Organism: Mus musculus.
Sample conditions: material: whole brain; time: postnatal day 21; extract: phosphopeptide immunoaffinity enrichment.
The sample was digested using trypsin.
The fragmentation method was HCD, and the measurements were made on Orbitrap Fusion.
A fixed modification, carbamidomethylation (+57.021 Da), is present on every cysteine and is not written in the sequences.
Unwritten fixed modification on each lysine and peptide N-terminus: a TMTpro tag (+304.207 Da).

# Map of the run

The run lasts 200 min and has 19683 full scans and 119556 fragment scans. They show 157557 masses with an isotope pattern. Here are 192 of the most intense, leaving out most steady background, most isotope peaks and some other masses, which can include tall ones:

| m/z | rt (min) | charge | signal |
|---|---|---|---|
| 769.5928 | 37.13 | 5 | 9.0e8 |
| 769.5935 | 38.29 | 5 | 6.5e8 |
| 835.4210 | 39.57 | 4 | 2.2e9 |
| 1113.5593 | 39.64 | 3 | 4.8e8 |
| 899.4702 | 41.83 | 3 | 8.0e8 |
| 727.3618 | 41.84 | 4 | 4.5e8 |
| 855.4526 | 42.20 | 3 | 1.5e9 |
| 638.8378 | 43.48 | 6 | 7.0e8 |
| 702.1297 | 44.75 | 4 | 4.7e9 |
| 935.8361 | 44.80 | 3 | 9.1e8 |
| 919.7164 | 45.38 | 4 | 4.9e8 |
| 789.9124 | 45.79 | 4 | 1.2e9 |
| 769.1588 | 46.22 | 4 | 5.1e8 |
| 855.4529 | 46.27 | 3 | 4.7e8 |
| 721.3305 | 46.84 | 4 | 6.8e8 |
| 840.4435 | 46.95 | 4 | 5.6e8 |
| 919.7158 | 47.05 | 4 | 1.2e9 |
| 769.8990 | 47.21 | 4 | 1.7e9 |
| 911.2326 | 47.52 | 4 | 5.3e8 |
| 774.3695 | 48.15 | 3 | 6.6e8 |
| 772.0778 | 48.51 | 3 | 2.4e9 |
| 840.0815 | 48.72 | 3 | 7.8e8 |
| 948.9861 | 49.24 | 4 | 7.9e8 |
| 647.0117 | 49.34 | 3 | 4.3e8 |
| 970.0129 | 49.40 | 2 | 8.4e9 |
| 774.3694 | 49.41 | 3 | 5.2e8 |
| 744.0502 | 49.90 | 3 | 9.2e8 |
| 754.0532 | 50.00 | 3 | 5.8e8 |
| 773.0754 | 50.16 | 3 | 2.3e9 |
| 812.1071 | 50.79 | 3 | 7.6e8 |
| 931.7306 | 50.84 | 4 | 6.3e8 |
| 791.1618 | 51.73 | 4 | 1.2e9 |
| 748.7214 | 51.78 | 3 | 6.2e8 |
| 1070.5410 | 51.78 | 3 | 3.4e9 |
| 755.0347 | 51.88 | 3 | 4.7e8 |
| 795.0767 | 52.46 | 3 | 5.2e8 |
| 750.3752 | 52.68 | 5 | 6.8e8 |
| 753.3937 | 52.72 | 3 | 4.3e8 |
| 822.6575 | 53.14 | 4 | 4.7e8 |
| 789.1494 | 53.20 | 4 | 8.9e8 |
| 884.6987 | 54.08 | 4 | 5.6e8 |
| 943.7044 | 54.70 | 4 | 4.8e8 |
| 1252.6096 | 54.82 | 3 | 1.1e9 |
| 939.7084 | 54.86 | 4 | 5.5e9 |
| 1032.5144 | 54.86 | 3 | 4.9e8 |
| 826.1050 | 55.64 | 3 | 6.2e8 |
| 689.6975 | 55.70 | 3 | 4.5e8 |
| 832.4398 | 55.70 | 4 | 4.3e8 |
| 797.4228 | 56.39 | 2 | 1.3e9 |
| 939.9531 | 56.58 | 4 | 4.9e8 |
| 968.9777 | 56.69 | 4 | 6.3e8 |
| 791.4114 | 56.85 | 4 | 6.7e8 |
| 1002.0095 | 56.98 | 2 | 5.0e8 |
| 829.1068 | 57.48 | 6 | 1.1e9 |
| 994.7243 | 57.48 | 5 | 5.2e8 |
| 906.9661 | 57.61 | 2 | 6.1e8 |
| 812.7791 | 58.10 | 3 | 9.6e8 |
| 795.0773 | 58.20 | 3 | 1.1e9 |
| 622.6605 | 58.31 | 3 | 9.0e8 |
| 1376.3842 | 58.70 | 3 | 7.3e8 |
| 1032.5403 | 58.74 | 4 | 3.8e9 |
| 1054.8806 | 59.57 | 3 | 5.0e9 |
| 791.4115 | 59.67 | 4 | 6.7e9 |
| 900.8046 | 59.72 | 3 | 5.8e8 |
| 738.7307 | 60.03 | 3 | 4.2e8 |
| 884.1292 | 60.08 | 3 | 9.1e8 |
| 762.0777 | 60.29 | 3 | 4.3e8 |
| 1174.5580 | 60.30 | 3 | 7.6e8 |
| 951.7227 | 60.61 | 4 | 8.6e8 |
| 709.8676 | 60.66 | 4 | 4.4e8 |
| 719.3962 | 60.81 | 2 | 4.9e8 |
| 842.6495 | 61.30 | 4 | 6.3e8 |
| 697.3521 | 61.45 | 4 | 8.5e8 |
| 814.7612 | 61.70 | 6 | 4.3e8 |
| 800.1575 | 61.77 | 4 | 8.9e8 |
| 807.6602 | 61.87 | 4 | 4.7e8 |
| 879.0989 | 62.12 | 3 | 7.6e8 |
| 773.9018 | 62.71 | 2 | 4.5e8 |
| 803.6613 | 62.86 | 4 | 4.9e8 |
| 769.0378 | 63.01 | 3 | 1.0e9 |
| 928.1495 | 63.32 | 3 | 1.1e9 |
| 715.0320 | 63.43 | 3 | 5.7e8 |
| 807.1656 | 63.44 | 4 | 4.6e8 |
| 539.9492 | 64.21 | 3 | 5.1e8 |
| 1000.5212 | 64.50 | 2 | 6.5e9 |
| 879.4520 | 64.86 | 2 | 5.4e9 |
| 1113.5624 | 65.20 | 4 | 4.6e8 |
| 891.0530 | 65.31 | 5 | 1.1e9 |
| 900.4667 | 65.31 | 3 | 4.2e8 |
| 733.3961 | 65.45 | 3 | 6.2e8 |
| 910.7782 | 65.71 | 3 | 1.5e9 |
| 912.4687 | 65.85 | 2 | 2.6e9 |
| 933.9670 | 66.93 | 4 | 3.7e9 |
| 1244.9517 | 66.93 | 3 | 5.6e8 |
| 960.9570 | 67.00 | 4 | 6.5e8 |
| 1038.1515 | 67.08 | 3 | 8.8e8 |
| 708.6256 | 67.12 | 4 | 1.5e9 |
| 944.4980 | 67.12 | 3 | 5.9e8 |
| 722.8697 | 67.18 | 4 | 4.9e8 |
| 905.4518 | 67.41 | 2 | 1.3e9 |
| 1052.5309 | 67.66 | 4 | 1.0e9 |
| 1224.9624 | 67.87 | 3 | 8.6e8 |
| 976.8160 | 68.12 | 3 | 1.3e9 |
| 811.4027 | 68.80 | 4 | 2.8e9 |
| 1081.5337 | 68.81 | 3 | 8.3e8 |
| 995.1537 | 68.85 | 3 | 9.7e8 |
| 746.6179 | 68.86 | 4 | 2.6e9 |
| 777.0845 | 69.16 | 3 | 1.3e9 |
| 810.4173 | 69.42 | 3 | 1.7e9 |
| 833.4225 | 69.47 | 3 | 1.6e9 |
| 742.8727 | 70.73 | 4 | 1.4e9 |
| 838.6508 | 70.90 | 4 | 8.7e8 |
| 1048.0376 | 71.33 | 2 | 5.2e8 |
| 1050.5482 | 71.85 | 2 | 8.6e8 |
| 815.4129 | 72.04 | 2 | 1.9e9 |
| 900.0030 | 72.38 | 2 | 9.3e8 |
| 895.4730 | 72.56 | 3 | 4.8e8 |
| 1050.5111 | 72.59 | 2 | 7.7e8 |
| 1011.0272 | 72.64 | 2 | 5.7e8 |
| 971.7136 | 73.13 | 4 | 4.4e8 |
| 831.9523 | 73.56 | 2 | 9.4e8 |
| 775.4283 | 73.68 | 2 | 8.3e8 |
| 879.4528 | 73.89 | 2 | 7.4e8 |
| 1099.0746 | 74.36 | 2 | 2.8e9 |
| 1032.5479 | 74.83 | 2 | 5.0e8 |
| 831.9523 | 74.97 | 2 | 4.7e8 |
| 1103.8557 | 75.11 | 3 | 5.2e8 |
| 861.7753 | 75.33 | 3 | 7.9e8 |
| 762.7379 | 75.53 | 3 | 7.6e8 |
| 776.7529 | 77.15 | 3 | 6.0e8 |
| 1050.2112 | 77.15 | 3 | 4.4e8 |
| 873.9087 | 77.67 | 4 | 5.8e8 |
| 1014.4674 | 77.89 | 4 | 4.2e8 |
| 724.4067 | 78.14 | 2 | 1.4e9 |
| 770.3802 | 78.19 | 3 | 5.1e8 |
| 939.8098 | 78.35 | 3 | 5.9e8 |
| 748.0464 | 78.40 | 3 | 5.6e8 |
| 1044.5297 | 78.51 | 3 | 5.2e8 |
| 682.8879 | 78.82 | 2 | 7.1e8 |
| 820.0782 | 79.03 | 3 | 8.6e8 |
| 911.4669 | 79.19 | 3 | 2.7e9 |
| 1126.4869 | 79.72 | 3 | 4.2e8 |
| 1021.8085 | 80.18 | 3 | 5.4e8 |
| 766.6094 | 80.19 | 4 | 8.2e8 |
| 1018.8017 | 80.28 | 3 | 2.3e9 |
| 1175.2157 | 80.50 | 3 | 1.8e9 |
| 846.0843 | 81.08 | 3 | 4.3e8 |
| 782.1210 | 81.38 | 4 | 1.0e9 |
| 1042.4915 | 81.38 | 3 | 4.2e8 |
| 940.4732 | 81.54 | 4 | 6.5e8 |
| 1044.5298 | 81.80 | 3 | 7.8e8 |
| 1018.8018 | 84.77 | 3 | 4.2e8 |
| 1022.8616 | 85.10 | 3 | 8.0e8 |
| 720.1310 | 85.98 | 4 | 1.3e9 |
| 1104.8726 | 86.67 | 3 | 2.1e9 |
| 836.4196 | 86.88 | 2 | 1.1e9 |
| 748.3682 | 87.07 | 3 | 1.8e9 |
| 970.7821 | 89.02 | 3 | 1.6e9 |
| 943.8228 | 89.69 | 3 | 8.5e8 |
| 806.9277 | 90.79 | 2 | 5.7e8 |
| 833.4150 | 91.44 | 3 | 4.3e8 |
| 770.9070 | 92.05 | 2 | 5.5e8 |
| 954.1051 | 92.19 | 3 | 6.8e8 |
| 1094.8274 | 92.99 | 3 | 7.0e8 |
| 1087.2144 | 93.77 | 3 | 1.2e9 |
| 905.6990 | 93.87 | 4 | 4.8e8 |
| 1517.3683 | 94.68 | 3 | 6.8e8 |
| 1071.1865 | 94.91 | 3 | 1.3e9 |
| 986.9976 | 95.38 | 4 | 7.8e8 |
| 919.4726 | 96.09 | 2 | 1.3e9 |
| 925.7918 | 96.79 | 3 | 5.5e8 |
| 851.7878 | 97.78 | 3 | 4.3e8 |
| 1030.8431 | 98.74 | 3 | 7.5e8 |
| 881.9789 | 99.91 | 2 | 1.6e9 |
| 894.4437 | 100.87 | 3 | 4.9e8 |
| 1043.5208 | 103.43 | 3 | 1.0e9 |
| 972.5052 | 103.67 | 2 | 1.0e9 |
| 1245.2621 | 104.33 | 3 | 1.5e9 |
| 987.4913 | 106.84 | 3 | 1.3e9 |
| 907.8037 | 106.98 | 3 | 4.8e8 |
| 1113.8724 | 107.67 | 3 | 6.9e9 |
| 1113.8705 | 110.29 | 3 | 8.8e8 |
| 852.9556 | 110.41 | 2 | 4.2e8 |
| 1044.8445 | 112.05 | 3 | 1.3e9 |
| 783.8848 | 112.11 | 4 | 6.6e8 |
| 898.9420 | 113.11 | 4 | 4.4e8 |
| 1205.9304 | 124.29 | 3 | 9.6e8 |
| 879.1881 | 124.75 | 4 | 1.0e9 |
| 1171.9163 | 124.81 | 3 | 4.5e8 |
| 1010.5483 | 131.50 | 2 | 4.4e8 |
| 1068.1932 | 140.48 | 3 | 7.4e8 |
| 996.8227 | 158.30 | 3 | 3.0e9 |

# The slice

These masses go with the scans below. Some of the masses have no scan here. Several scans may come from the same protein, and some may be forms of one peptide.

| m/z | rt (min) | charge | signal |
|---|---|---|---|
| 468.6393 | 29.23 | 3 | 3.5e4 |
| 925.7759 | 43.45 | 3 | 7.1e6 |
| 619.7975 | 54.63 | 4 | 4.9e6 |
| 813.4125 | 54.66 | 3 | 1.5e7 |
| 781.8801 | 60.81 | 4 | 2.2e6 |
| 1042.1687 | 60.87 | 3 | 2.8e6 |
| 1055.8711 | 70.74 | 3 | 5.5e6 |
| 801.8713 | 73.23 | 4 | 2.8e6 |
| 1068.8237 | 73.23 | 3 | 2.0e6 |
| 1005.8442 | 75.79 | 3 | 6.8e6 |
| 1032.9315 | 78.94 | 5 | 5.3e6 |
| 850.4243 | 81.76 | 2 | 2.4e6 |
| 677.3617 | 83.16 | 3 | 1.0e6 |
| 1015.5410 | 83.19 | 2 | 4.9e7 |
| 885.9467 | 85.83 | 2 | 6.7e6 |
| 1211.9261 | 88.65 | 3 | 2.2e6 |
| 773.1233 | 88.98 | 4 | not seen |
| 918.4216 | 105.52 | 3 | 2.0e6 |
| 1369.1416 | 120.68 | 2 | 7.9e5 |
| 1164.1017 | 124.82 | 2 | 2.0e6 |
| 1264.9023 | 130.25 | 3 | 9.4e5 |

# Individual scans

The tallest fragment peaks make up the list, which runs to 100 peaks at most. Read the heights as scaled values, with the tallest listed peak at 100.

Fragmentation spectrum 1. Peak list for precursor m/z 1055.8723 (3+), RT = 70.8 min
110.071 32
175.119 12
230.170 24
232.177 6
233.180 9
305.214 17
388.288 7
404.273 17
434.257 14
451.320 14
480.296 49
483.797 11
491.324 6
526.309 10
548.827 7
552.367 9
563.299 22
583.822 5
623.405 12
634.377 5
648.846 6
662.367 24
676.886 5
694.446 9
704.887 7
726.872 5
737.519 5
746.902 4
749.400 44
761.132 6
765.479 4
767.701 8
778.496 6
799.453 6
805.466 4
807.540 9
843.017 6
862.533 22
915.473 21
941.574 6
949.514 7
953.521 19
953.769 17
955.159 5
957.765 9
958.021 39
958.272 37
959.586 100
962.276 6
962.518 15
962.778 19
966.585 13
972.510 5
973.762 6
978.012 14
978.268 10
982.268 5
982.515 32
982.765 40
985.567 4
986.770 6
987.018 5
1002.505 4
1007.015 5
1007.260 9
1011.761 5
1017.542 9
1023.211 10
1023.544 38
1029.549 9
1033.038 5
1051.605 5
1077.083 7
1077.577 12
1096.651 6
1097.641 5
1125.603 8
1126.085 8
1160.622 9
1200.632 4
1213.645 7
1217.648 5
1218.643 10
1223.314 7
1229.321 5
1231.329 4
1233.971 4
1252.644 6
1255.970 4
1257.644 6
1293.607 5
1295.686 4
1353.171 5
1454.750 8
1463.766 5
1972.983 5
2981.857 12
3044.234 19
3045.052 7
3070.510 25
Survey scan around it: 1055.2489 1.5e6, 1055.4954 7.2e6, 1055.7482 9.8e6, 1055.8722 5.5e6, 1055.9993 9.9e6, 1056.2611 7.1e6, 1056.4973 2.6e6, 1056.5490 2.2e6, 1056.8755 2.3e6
Rank 1: EEVSPS(+79.97)PLSSSTVEGAQHPPAAATK (98%)
Annotation:
H immonium 110.07
tag ion 305.21
b(1) 434.26
y(1) 451.32
y(7)^2 480.30
y(8)^2 548.83
y(2) 552.37
b(2) 563.30
y(3) 623.41
a(3) 634.38
b(3) 662.37
y(11)^2 676.89
y(4) 694.45
b(4) 749.40
y(5) 765.48
y(6) 862.53
b(6)-H3PO4 915.47
y(7)-H2O 941.57
y(7) 959.59
prec-H3PO4^3 1023.21
y(19)^2 1077.08
y(19)^2 M+1 1077.58
y(8) 1096.65
b(8)-H3PO4 1125.60

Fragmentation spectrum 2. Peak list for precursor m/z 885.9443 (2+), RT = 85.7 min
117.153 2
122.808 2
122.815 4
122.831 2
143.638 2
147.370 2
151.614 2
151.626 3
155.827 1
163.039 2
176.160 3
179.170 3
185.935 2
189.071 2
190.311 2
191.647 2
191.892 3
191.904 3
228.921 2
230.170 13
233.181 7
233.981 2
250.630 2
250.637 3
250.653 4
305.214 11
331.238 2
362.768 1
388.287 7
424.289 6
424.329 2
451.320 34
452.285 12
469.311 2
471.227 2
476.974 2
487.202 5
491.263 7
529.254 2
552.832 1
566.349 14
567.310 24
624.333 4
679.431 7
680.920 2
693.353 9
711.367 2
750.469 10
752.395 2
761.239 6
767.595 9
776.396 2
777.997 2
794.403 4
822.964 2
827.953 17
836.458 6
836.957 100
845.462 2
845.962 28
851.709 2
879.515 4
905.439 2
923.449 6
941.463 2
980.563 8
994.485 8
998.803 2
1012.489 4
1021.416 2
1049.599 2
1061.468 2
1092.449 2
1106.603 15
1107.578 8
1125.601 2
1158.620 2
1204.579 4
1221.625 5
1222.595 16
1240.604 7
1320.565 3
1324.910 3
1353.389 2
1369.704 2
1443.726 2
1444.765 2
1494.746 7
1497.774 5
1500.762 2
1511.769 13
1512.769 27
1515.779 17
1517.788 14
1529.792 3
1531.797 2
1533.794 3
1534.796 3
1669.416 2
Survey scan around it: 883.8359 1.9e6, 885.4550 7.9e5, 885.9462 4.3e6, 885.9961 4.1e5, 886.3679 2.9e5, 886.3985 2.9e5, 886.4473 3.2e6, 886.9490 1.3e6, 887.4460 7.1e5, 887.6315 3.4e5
Rank 1: no confident match

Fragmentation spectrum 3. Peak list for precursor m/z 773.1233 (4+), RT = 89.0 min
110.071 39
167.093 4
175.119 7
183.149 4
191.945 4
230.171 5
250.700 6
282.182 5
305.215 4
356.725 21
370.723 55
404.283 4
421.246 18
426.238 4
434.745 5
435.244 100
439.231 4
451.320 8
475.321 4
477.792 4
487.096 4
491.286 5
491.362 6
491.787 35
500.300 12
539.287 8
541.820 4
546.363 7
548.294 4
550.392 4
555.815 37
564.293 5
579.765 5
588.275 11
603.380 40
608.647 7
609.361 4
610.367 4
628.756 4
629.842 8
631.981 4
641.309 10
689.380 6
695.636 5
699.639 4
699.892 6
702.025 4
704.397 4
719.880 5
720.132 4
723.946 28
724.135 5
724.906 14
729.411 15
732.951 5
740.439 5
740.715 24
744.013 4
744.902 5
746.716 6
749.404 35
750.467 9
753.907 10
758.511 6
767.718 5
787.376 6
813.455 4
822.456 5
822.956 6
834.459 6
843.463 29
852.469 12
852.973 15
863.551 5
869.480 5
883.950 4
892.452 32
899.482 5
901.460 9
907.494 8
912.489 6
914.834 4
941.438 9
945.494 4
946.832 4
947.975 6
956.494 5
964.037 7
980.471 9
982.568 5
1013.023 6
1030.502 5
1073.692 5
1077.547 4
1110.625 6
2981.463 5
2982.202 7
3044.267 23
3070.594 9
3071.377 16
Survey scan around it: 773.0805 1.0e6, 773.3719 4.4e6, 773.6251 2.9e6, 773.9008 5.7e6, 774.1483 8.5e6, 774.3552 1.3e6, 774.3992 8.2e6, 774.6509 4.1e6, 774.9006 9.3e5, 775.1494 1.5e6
Rank 1: no confident match

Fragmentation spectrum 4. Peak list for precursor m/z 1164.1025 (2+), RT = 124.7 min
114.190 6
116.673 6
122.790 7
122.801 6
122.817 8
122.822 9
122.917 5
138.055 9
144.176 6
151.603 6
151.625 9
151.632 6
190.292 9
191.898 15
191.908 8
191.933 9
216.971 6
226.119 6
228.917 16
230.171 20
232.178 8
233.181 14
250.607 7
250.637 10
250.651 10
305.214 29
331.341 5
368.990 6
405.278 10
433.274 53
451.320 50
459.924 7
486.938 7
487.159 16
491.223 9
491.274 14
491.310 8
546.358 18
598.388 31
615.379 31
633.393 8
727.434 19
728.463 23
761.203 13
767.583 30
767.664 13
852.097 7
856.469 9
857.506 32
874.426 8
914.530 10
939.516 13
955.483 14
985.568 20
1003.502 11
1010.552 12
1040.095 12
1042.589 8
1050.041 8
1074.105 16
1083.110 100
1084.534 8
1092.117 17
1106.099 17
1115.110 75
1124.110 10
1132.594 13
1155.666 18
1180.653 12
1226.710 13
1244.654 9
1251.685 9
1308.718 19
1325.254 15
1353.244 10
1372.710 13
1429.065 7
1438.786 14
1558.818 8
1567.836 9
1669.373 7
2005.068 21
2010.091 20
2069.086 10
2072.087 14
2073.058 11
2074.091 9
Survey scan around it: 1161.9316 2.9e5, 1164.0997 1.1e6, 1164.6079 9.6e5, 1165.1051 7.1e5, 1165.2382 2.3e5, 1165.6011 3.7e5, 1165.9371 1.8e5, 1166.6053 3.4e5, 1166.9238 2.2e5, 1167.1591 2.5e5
Rank 1: QLS(+79.97)LEGAGLAM(+15.99)EEFK (99%)
Annotation:
tag ion 305.21
a(1) 405.28
b(1) 433.27
y(1) 451.32
b(2) 546.36
y(2) 598.39
b(3)-H3PO4 615.38
y(3) 727.43
b(4)-H3PO4 728.46
y(4) 856.47
b(5)-H3PO4 857.51
b(6)-H3PO4 914.53
y(5)-CH4SO 939.52
b(5) 955.48
b(7)-H3PO4 985.57
y(5) 1003.50
y(6)-CH4SO 1010.55
b(8)-H3PO4 1042.59
prec-H3PO4^2 1115.11
b(9)-H3PO4 1155.67
y(8)-CH4SO 1180.65
b(10)-H3PO4 1226.71
y(8) 1244.65
y(9)-CH4SO 1251.69
y(10)-CH4SO 1308.72
y(10) 1372.71

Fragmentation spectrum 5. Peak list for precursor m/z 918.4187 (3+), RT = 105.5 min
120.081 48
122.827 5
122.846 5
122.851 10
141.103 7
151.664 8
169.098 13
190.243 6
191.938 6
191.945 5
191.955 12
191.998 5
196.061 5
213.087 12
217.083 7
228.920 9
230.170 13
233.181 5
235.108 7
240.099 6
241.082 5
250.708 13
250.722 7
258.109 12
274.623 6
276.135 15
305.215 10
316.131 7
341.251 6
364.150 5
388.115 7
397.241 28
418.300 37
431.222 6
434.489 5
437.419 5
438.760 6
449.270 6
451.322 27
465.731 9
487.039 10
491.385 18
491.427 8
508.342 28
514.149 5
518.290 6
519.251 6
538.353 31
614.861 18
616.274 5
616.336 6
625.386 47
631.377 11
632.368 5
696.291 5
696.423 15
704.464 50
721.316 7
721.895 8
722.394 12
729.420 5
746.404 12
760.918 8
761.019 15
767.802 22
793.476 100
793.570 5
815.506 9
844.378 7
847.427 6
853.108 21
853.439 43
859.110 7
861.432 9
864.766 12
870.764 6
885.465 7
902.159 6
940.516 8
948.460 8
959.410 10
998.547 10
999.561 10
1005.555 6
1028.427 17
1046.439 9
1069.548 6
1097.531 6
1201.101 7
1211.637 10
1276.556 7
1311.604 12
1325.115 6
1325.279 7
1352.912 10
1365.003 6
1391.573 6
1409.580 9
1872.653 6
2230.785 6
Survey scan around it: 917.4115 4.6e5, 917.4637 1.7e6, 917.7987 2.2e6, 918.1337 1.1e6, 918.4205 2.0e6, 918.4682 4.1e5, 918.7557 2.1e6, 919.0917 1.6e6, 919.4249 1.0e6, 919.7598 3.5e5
Rank 1: SGS(+79.97)IDDSFTDFQEM(+15.99)PASSK (95%)
Annotation:
F immonium 120.08
tag ion 305.22
int. M(+15.99)PA 316.13
int. FTD 364.15
y(5)^2 397.24
b(2) 449.27
y(1) 451.32
b(3)-H3PO4 518.29
y(2) 538.35
b(3) 616.27
y(3) 625.39
b(4)-H3PO4 631.38
y(4) 696.42
b(5)-H3PO4 746.40
y(5) 793.48
b(5) 844.38
b(6)-H3PO4 861.43
y(6) 940.52
b(7)-H3PO4 948.46
b(6) 959.41
y(7)-CH4SO 1005.56
b(7)-H2O 1028.43
b(7) 1046.44
y(7) 1069.55
b(9)-H2O 1276.56
b(10)-H3PO4 1311.60
b(10)-H2O 1391.57
b(10) 1409.58

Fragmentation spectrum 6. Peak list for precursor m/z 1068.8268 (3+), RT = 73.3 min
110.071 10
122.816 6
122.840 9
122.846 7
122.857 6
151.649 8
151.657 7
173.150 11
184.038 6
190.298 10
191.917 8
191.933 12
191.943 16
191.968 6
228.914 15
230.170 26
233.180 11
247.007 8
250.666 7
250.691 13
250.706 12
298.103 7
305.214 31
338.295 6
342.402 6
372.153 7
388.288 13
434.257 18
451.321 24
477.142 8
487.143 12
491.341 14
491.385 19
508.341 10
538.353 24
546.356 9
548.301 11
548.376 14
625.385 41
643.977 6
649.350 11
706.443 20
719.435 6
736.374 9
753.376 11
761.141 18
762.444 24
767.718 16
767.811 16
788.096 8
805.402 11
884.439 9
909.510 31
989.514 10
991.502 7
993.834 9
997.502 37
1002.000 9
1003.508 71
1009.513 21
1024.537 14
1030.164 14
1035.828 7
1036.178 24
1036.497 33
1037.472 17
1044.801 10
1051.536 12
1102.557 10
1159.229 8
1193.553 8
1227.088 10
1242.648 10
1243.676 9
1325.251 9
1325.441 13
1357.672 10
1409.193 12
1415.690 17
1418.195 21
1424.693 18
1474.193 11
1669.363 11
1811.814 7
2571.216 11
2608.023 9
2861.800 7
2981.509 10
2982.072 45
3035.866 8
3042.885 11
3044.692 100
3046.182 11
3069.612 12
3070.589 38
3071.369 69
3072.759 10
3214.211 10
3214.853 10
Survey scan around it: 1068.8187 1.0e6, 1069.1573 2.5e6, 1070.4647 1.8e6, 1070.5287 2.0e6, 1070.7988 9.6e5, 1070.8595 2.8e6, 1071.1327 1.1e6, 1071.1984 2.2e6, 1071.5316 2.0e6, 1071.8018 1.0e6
Rank 1: ENTSS(+79.97)TKS(+79.97)EDDFADFHSSK (60%); alternatively ENTSS(+79.97)T(+79.97)KSEDDFADFHSSK (25%); alternatively ENTS(+79.97)STKS(+79.97)EDDFADFHSSK (5%)
Same sequence; the site is what is uncertain.
Annotation, taking the likeliest candidate:
H immonium 110.07
tag ion 305.21
b(1) 434.26
y(1) 451.32
y(2) 538.35
b(2) 548.30
y(3) 625.39
b(3) 649.35
b(4) 736.37
b(8)-H3PO4^2 753.38
y(4) 762.44
b(5)-H3PO4 805.40
y(5) 909.51
y(6) 1024.54
y(14)-H3PO4^2 1102.56
y(8) 1242.65
y(9) 1357.67

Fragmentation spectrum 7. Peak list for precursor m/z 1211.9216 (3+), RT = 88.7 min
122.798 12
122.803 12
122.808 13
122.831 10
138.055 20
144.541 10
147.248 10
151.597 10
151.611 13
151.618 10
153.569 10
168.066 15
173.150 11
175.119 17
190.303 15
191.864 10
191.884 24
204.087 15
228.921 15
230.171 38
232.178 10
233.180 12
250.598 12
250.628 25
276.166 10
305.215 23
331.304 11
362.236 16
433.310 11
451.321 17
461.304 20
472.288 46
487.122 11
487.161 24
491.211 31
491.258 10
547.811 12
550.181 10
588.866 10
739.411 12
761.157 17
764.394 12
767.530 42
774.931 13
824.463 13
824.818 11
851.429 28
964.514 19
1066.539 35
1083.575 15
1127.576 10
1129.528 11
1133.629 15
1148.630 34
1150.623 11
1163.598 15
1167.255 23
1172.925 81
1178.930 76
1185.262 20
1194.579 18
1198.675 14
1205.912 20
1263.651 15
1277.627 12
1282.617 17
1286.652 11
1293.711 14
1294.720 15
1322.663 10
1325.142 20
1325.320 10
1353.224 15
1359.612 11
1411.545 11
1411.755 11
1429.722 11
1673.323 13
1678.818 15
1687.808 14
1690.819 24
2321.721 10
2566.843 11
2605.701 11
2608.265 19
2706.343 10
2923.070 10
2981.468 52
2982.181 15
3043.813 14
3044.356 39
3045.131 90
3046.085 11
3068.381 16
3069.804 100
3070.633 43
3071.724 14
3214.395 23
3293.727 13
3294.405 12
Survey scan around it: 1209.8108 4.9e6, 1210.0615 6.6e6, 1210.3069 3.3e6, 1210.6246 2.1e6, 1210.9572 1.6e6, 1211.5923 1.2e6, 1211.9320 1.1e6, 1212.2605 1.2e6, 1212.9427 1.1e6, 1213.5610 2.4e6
Rank 1: GVTSNTSDSESS(+79.97)SKGQEDAILSYEPVTR as its M+1 isotope (35%); alternatively GVTSNTSDSESSS(+79.97)KGQEDAILSYEPVTR as its M+1 isotope (35%)
Same sequence; the site is what is uncertain.
Annotation, taking the likeliest candidate:
y(1) 175.12
y(2) 276.17
tag ion 305.22
b(1) 362.24
a(2) 433.31
b(2) 461.30
y(4) 472.29
y(6) 764.39
y(7) 851.43
y(8) 964.51
b(8) 1066.54
y(17)-H3PO4^2 1083.58
y(10) 1148.63
prec-H3PO4^3 1178.93
prec-NH3^3 1205.91
y(11) 1263.65
b(10) 1282.62

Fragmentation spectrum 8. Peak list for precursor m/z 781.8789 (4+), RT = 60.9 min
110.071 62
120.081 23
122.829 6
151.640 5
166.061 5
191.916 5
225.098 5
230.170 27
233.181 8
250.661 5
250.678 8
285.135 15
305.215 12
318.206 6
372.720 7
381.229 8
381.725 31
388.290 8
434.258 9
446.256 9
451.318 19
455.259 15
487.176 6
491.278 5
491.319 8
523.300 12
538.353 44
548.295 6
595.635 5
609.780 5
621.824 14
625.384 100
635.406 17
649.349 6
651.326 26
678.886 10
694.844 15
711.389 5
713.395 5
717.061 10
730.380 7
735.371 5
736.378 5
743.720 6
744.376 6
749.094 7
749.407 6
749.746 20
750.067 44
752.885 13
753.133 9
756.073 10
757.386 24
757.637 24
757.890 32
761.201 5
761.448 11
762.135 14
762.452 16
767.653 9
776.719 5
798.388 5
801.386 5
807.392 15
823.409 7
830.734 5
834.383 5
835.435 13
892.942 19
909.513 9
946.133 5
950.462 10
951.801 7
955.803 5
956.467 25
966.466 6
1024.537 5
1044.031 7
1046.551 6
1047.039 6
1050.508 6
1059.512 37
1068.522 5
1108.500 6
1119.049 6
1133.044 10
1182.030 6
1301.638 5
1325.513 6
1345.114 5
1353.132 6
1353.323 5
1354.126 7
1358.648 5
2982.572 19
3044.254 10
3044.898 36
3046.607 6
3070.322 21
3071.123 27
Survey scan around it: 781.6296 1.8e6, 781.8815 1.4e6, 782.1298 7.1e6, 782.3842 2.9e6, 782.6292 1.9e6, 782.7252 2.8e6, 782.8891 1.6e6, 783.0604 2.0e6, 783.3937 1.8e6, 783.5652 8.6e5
Rank 1: ENTSSTKS(+79.97)EDDFADFHSSK (90%)
Annotation:
H immonium 110.07
F immonium 120.08
int. HS 225.10
int. FH 285.14
tag ion 305.22
y(4)-H2O^2 372.72
y(4)^2 381.73
b(1) 434.26
y(5)-H2O^2 446.26
y(1) 451.32
y(5)^2 455.26
y(2) 538.35
b(2) 548.30
y(8)^2 621.82
y(3) 625.38
b(3) 649.35
b(7)^2 678.89
b(8)-H3PO4^2 713.40
b(4) 736.38
prec-H3PO4^4 757.39
prec-H3PO4^4 M+1 757.64
prec-H3PO4^4 M+2 757.89
y(4) 762.45
b(5) 823.41
b(10)-H3PO4^2 835.44
b(11)-H3PO4^2 892.94
y(5) 909.51
y(6) 1024.54
b(14)-H3PO4^2 1059.51
b(14)^2 1108.50
b(15)-H3PO4^2 1133.04
b(15)^2 1182.03

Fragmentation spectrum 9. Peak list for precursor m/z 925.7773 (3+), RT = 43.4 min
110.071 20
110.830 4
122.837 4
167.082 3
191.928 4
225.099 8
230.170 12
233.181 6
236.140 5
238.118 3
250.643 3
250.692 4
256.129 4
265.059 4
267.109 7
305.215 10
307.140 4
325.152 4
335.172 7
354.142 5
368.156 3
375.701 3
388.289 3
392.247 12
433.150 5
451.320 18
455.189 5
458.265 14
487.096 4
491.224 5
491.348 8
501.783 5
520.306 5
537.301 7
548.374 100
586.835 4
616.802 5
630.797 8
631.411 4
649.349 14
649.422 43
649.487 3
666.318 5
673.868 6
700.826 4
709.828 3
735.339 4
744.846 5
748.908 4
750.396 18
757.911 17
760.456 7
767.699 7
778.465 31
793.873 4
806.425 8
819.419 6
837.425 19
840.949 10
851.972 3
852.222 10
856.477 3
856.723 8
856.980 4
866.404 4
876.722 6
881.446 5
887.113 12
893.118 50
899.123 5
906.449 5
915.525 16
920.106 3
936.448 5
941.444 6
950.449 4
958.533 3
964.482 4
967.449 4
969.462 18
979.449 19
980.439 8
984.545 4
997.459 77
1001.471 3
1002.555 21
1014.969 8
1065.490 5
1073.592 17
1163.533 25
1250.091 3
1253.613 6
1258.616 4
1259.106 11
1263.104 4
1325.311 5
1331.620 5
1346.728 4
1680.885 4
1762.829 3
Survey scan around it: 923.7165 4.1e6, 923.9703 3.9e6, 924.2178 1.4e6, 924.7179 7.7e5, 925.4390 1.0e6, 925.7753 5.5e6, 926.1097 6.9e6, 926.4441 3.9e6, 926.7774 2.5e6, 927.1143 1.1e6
Rank 1: SQETSCPS(+79.97)PASSVASHETPK (99%)
Annotation:
H immonium 110.07
int. SH 225.10
int. PAS-H2O 238.12
int. PAS 256.13
int. PS(+79.97) 265.06
int. HE 267.11
tag ion 305.22
int. SHE 354.14
int. HET 368.16
b(1) 392.25
int. PS(+79.97)PA 433.15
y(1) 451.32
int. SHET 455.19
y(5)^2 458.27
y(6)^2 501.78
b(2) 520.31
y(7)^2 537.30
y(2) 548.37
y(8)^2 586.84
y(3)-H2O 631.41
b(3) 649.35
y(3) 649.42
y(10)^2 673.87
y(12)-H2O^2 748.91
b(4) 750.40
y(12)^2 757.91
y(4)-H2O 760.46
y(4) 778.47
b(5)-H2O 819.42
b(5) 837.43
y(14)-H3PO4^2 840.95
prec-H3PO4^3 893.12
y(5) 915.53
prec-NH3^3 920.11
b(16)-H3PO4^2 950.45
y(16)-H3PO4^2 964.48
a(6) 969.46
b(6)-H2O 979.45
b(6)-NH3 980.44
y(6)-H2O 984.55
b(6) 997.46
y(6) 1002.56
b(17)-H3PO4^2 1014.97
b(18)-H3PO4^2 1065.49
y(7) 1073.59
b(8)-H3PO4 1163.53
b(10)-H3PO4 1331.62
y(10) 1346.73
y(14)-H3PO4 1680.89
b(15)-H3PO4 1762.83

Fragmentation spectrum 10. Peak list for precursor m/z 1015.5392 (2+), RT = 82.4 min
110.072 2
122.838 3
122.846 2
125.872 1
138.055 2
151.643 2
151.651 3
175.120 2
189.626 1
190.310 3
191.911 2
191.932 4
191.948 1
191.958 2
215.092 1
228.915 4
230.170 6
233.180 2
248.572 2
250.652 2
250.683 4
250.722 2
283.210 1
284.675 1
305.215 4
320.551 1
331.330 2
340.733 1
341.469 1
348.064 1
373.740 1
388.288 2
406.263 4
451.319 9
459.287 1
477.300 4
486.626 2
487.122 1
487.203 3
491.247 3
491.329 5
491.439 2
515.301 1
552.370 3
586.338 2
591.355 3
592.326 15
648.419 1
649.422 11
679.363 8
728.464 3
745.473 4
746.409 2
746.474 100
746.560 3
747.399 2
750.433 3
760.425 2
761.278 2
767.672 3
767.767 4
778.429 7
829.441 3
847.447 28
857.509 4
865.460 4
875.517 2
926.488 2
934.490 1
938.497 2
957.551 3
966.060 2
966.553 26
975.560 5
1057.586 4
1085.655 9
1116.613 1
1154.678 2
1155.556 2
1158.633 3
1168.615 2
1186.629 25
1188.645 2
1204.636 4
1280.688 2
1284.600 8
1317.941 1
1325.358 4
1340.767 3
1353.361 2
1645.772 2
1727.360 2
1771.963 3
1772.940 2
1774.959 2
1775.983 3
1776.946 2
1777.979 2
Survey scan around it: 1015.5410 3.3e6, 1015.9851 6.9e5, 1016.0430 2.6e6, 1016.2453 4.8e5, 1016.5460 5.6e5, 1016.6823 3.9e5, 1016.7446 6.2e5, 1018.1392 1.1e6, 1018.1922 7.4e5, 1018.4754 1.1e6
Rank 1: TADSVS(+79.97)PLEPPTK (99%)
Annotation:
tag ion 305.22
b(1) 406.26
y(1) 451.32
b(2)-H2O 459.29
b(2) 477.30
y(2) 552.37
b(3) 592.33
y(3) 649.42
b(4) 679.36
y(4)-H2O 728.46
y(4) 746.47
a(5) 750.43
b(5) 778.43
b(6)-H3PO4 847.45
y(5)-H2O 857.51
y(5) 875.52
prec-H3PO4^2 966.55
b(8)-H3PO4 1057.59
y(7) 1085.66
y(8)-H3PO4 1154.68
b(8) 1155.56
b(9)-H3PO4 1186.63
b(9) 1284.60
y(10)-H3PO4 1340.77

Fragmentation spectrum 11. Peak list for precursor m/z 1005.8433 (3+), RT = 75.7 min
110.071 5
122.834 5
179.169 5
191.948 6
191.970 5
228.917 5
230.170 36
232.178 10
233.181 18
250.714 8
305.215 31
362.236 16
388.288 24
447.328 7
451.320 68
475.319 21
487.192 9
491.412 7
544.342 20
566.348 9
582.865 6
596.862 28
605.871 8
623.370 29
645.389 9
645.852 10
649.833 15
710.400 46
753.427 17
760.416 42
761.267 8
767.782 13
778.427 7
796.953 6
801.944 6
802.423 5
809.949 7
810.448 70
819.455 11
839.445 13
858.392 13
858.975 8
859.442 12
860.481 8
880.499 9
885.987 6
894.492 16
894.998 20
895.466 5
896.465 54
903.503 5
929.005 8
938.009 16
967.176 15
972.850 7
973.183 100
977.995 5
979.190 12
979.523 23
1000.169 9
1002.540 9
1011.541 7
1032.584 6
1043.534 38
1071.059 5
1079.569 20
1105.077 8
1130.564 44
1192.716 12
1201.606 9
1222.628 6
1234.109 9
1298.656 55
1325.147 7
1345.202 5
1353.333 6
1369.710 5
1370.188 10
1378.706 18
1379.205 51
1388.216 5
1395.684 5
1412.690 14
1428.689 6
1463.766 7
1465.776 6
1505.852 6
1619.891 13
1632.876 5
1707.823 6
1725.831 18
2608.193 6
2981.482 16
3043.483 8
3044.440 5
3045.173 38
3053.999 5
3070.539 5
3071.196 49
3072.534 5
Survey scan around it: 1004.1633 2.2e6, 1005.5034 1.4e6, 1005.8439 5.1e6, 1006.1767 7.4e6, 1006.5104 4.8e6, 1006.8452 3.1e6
Rank 1: GIS(+79.97)TDKPSENPASFGESGDK (95%)
Annotation:
tag ion 305.22
b(1) 362.24
a(2) 447.33
y(1) 451.32
b(2) 475.32
b(3)-H3PO4 544.34
y(2) 566.35
b(6)-H3PO4^2 596.86
y(3) 623.37
b(4)-H3PO4 645.39
b(6)^2 645.85
y(10)^2 649.83
y(4) 710.40
b(9)-H3PO4^2 753.43
b(5)-H3PO4 760.42
b(9)^2 802.42
b(10)-H3PO4^2 810.45
y(5) 839.45
b(5) 858.39
b(11)-H3PO4^2 858.98
b(10)^2 859.44
b(12)-H3PO4^2 894.49
b(12)-H3PO4^2 M+1 895.00
y(6) 896.47
b(13)-H3PO4^2 938.01
prec-H3PO4^3 973.18
b(13)-H2O^2 978.00
prec-NH3^3 1000.17
b(14)-H3PO4^2 1011.54
y(7) 1043.53
y(15)-NH3^2 1071.06
y(15)^2 1079.57
y(8) 1130.56
b(6)-H3PO4 1192.72
y(9) 1201.61
b(19)-H3PO4^2 1234.11
y(10) 1298.66
y(11)-NH3 1395.68
y(11) 1412.69
b(9)-H3PO4 1505.85
b(10)-H3PO4 1619.89
y(14)-H2O 1707.82
y(14) 1725.83

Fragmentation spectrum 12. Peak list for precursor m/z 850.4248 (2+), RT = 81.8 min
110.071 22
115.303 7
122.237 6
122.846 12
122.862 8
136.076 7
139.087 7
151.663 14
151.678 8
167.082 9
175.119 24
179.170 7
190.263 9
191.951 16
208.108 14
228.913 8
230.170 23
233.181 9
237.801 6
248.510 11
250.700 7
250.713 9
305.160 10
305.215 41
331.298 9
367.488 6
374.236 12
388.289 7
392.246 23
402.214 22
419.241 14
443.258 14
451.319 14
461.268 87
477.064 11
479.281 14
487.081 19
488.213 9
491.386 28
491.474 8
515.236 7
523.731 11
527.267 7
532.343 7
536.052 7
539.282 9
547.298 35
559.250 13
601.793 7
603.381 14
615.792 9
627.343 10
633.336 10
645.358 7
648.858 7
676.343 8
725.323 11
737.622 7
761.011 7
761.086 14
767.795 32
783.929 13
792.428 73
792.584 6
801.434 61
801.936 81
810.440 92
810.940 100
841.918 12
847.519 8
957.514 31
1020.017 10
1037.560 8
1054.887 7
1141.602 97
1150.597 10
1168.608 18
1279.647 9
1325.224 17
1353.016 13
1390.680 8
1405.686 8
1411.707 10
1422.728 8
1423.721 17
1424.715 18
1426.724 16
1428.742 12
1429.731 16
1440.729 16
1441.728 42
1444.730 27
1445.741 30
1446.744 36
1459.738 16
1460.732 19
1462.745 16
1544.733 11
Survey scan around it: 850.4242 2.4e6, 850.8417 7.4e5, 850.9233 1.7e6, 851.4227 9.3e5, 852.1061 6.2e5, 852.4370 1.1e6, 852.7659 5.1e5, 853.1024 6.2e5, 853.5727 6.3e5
Rank 1: SS(+79.97)PSPALEQPFR (95%)
Annotation:
y(1) 175.12
y(2)-NH3 305.16
tag ion 305.22
b(1) 392.25
y(3)-NH3 402.21
y(3) 419.24
b(2)-H3PO4 461.27
int. PALEQ 539.28
y(4) 547.30
b(2) 559.25
b(4)-H3PO4 645.36
y(5) 676.34
b(4)-H2O 725.32
prec-H3PO4^2 801.43
prec-H3PO4^2 M+1 801.94
prec-NH3^2 841.92
y(8) 957.51
y(10) 1141.60

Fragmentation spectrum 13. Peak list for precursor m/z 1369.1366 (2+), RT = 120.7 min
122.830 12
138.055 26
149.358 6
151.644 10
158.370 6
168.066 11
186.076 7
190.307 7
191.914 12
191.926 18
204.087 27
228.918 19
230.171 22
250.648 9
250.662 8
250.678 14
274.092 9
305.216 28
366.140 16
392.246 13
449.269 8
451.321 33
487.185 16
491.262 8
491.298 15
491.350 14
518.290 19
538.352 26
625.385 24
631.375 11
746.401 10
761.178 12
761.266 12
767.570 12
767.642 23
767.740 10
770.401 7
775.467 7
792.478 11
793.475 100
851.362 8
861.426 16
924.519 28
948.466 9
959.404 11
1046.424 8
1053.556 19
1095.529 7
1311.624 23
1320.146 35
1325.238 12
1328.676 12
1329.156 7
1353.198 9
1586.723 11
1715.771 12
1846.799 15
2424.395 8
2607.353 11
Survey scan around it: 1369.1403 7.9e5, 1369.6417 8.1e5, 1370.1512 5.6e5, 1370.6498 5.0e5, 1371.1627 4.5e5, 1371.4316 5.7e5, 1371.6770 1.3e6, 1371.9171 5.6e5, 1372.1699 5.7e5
Compared with scan 5, this peptide measures about 15.98 Da lighter. Shared peaks include that scan's b(2), b(6), b(7), y(1), y(2), y(3) and y(5). Shifted by that mass: scan 5's y(7) to 1053.56.
Rank 1: SGS(+79.97)IDDSFTDFQEMPASSK (99%)
Annotation:
tag ion 305.22
b(1) 392.25
b(2) 449.27
y(1) 451.32
b(3)-H3PO4 518.29
y(2) 538.35
y(3) 625.39
b(4)-H3PO4 631.38
b(5)-H3PO4 746.40
y(5)-H2O 775.47
y(5) 793.48
b(6)-H3PO4 861.43
y(6) 924.52
b(7)-H3PO4 948.47
b(6) 959.40
b(7) 1046.42
y(7) 1053.56
b(8)-H3PO4 1095.53
prec-H3PO4^2 1320.15
y(9) 1328.68
b(12)-H3PO4 1586.72
b(13)-H3PO4 1715.77
b(14)-H3PO4 1846.80

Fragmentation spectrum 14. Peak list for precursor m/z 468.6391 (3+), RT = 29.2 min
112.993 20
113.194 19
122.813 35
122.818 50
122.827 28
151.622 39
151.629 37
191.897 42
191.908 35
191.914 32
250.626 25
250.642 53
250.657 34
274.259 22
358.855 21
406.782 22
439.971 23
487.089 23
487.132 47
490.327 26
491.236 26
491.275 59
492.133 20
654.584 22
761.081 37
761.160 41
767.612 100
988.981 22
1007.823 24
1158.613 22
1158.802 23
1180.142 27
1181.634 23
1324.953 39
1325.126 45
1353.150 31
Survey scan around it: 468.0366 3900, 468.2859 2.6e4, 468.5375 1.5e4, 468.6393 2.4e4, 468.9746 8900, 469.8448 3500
Rank 1: no reliable match

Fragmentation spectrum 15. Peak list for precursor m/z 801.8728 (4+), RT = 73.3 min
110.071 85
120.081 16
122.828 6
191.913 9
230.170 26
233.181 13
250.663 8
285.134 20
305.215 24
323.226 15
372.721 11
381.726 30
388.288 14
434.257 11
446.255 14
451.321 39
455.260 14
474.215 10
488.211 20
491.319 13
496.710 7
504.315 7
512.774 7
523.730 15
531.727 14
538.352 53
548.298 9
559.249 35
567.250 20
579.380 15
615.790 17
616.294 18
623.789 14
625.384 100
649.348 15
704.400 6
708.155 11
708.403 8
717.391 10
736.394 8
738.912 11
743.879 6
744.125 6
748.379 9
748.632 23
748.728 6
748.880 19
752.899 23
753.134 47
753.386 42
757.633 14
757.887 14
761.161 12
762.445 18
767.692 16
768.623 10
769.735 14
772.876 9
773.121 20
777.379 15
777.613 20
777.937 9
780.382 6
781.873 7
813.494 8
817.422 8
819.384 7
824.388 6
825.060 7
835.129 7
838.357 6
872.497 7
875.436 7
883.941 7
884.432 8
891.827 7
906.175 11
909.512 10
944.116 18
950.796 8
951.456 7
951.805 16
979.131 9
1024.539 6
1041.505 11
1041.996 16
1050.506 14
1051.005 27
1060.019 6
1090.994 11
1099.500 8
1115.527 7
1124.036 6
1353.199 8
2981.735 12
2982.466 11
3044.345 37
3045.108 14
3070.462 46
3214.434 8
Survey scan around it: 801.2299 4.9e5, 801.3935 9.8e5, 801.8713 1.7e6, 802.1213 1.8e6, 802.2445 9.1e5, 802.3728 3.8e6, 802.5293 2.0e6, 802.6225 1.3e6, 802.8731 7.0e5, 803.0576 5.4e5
Rank 1: ENTS(+79.97)STKS(+79.97)EDDFADFHSSK (35%); alternatively ENTSS(+79.97)TKS(+79.97)EDDFADFHSSK (20%); alternatively ENTS(+79.97)S(+79.97)TKSEDDFADFHSSK (20%); alternatively ENTS(+79.97)ST(+79.97)KSEDDFADFHSSK (10%)
Same sequence; the site is what is uncertain.
Annotation, taking the likeliest candidate:
H immonium 110.07
F immonium 120.08
tag ion 305.22
y(4)-H2O^2 372.72
y(4)^2 381.73
b(1) 434.26
y(5)-H2O^2 446.26
y(1) 451.32
y(5)^2 455.26
y(6)^2 512.77
y(2) 538.35
b(2) 548.30
y(3) 625.38
b(3) 649.35
b(8)-H3PO4^2 753.39
y(4) 762.45
prec-H3PO4^4 777.38
y(5) 909.51
y(6) 1024.54
b(14)-H3PO4^2 1099.50

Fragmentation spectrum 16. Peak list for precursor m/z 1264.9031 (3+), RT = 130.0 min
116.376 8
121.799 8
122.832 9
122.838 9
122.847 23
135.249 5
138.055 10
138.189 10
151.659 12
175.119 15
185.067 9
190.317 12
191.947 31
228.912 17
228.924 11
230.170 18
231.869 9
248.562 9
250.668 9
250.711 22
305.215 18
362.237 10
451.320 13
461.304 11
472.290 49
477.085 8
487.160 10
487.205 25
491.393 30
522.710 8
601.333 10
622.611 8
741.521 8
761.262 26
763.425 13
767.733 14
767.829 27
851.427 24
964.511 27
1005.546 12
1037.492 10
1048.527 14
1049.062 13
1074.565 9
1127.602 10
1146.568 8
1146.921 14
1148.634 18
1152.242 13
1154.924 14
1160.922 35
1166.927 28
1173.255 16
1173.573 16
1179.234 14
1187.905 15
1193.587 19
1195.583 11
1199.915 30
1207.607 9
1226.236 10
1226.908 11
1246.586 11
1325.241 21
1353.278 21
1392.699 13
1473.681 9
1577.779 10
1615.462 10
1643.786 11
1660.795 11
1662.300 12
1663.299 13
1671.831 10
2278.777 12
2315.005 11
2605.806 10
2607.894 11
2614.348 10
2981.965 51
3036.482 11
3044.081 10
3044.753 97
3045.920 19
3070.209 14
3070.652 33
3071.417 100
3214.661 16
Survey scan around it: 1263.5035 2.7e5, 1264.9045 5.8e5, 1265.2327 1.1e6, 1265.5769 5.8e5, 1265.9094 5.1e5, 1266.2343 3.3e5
Rank 1: GVTSNTS(+79.97)DS(+79.97)ESS(+79.97)SKGQEDAILSYEPVTR (25%); alternatively GVTSNTS(+79.97)DS(+79.97)ES(+79.97)SSKGQEDAILSYEPVTR (20%); alternatively GVTSNT(+79.97)SDS(+79.97)ESS(+79.97)SKGQEDAILSYEPVTR (20%); alternatively GVTSNT(+79.97)SDS(+79.97)ES(+79.97)SSKGQEDAILSYEPVTR (15%)
Same sequence; the site is what is uncertain.
Annotation, taking the likeliest candidate:
y(1) 175.12
tag ion 305.22
b(1) 362.24
b(2) 461.30
y(4) 472.29
y(5) 601.33
b(5) 763.43
y(7) 851.43
y(8) 964.51
y(15)^2 1005.55
b(8)-H3PO4 1048.53
y(16)^2 1049.06
y(10) 1148.63
y(12) 1392.70
y(14) 1577.78

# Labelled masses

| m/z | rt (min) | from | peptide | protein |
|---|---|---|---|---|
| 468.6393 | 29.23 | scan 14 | unknown | - |
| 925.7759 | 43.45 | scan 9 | SQETSCPS(+79.97)PASSVASHETPK | Synrg |
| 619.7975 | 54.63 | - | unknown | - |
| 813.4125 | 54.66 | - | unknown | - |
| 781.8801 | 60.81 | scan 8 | ENTSSTKS(+79.97)EDDFADFHSSK | Synrg |
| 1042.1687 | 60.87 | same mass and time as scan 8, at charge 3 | ENTSSTKS(+79.97)EDDFADFHSSK | Synrg |
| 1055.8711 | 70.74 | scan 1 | EEVSPS(+79.97)PLSSSTVEGAQHPPAAATK | Synrg |
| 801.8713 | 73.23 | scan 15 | ENTS(+79.97)STKS(+79.97)EDDFADFHSSK (site uncertain) | Synrg |
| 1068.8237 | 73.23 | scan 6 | ENTSS(+79.97)TKS(+79.97)EDDFADFHSSK (site uncertain) | Synrg |
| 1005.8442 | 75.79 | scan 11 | GIS(+79.97)TDKPSENPASFGESGDK | Synrg |
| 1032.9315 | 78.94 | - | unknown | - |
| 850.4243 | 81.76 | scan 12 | SS(+79.97)PSPALEQPFR | Synrg |
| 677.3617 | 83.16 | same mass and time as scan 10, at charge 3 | TADSVS(+79.97)PLEPPTK | Synrg |
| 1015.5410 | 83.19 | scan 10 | TADSVS(+79.97)PLEPPTK | Synrg |
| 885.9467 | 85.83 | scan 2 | unknown | - |
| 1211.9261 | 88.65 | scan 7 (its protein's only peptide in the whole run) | GVTSNTSDSESS(+79.97)SKGQEDAILSYEPVTR as its M+1 isotope (only a guess) | Dlg3, if the peptide is right (rests on one peptide) |
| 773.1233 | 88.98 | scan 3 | unknown | - |
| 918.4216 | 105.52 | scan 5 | SGS(+79.97)IDDSFTDFQEM(+15.99)PASSK | Synrg |
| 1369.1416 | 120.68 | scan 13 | SGS(+79.97)IDDSFTDFQEMPASSK | Synrg |
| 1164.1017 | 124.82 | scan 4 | QLS(+79.97)LEGAGLAM(+15.99)EEFK | Synrg |
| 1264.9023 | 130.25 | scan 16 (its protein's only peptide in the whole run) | GVTSNTS(+79.97)DS(+79.97)ESS(+79.97)SKGQEDAILSYEPVTR (site uncertain) | Dlg3 (rests on one peptide) |

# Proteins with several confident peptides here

- Scans 1, 4, 5, 6, 8, 9, 10, 11, 12, 13 and 15: 8 peptides of Synergin gamma (Synrg, Q5SV85). These scans cover residues 465-483, 515-534, 571-583, 712-736, 742-775, 991-1010 and 1076-1087 of its 1306 residues.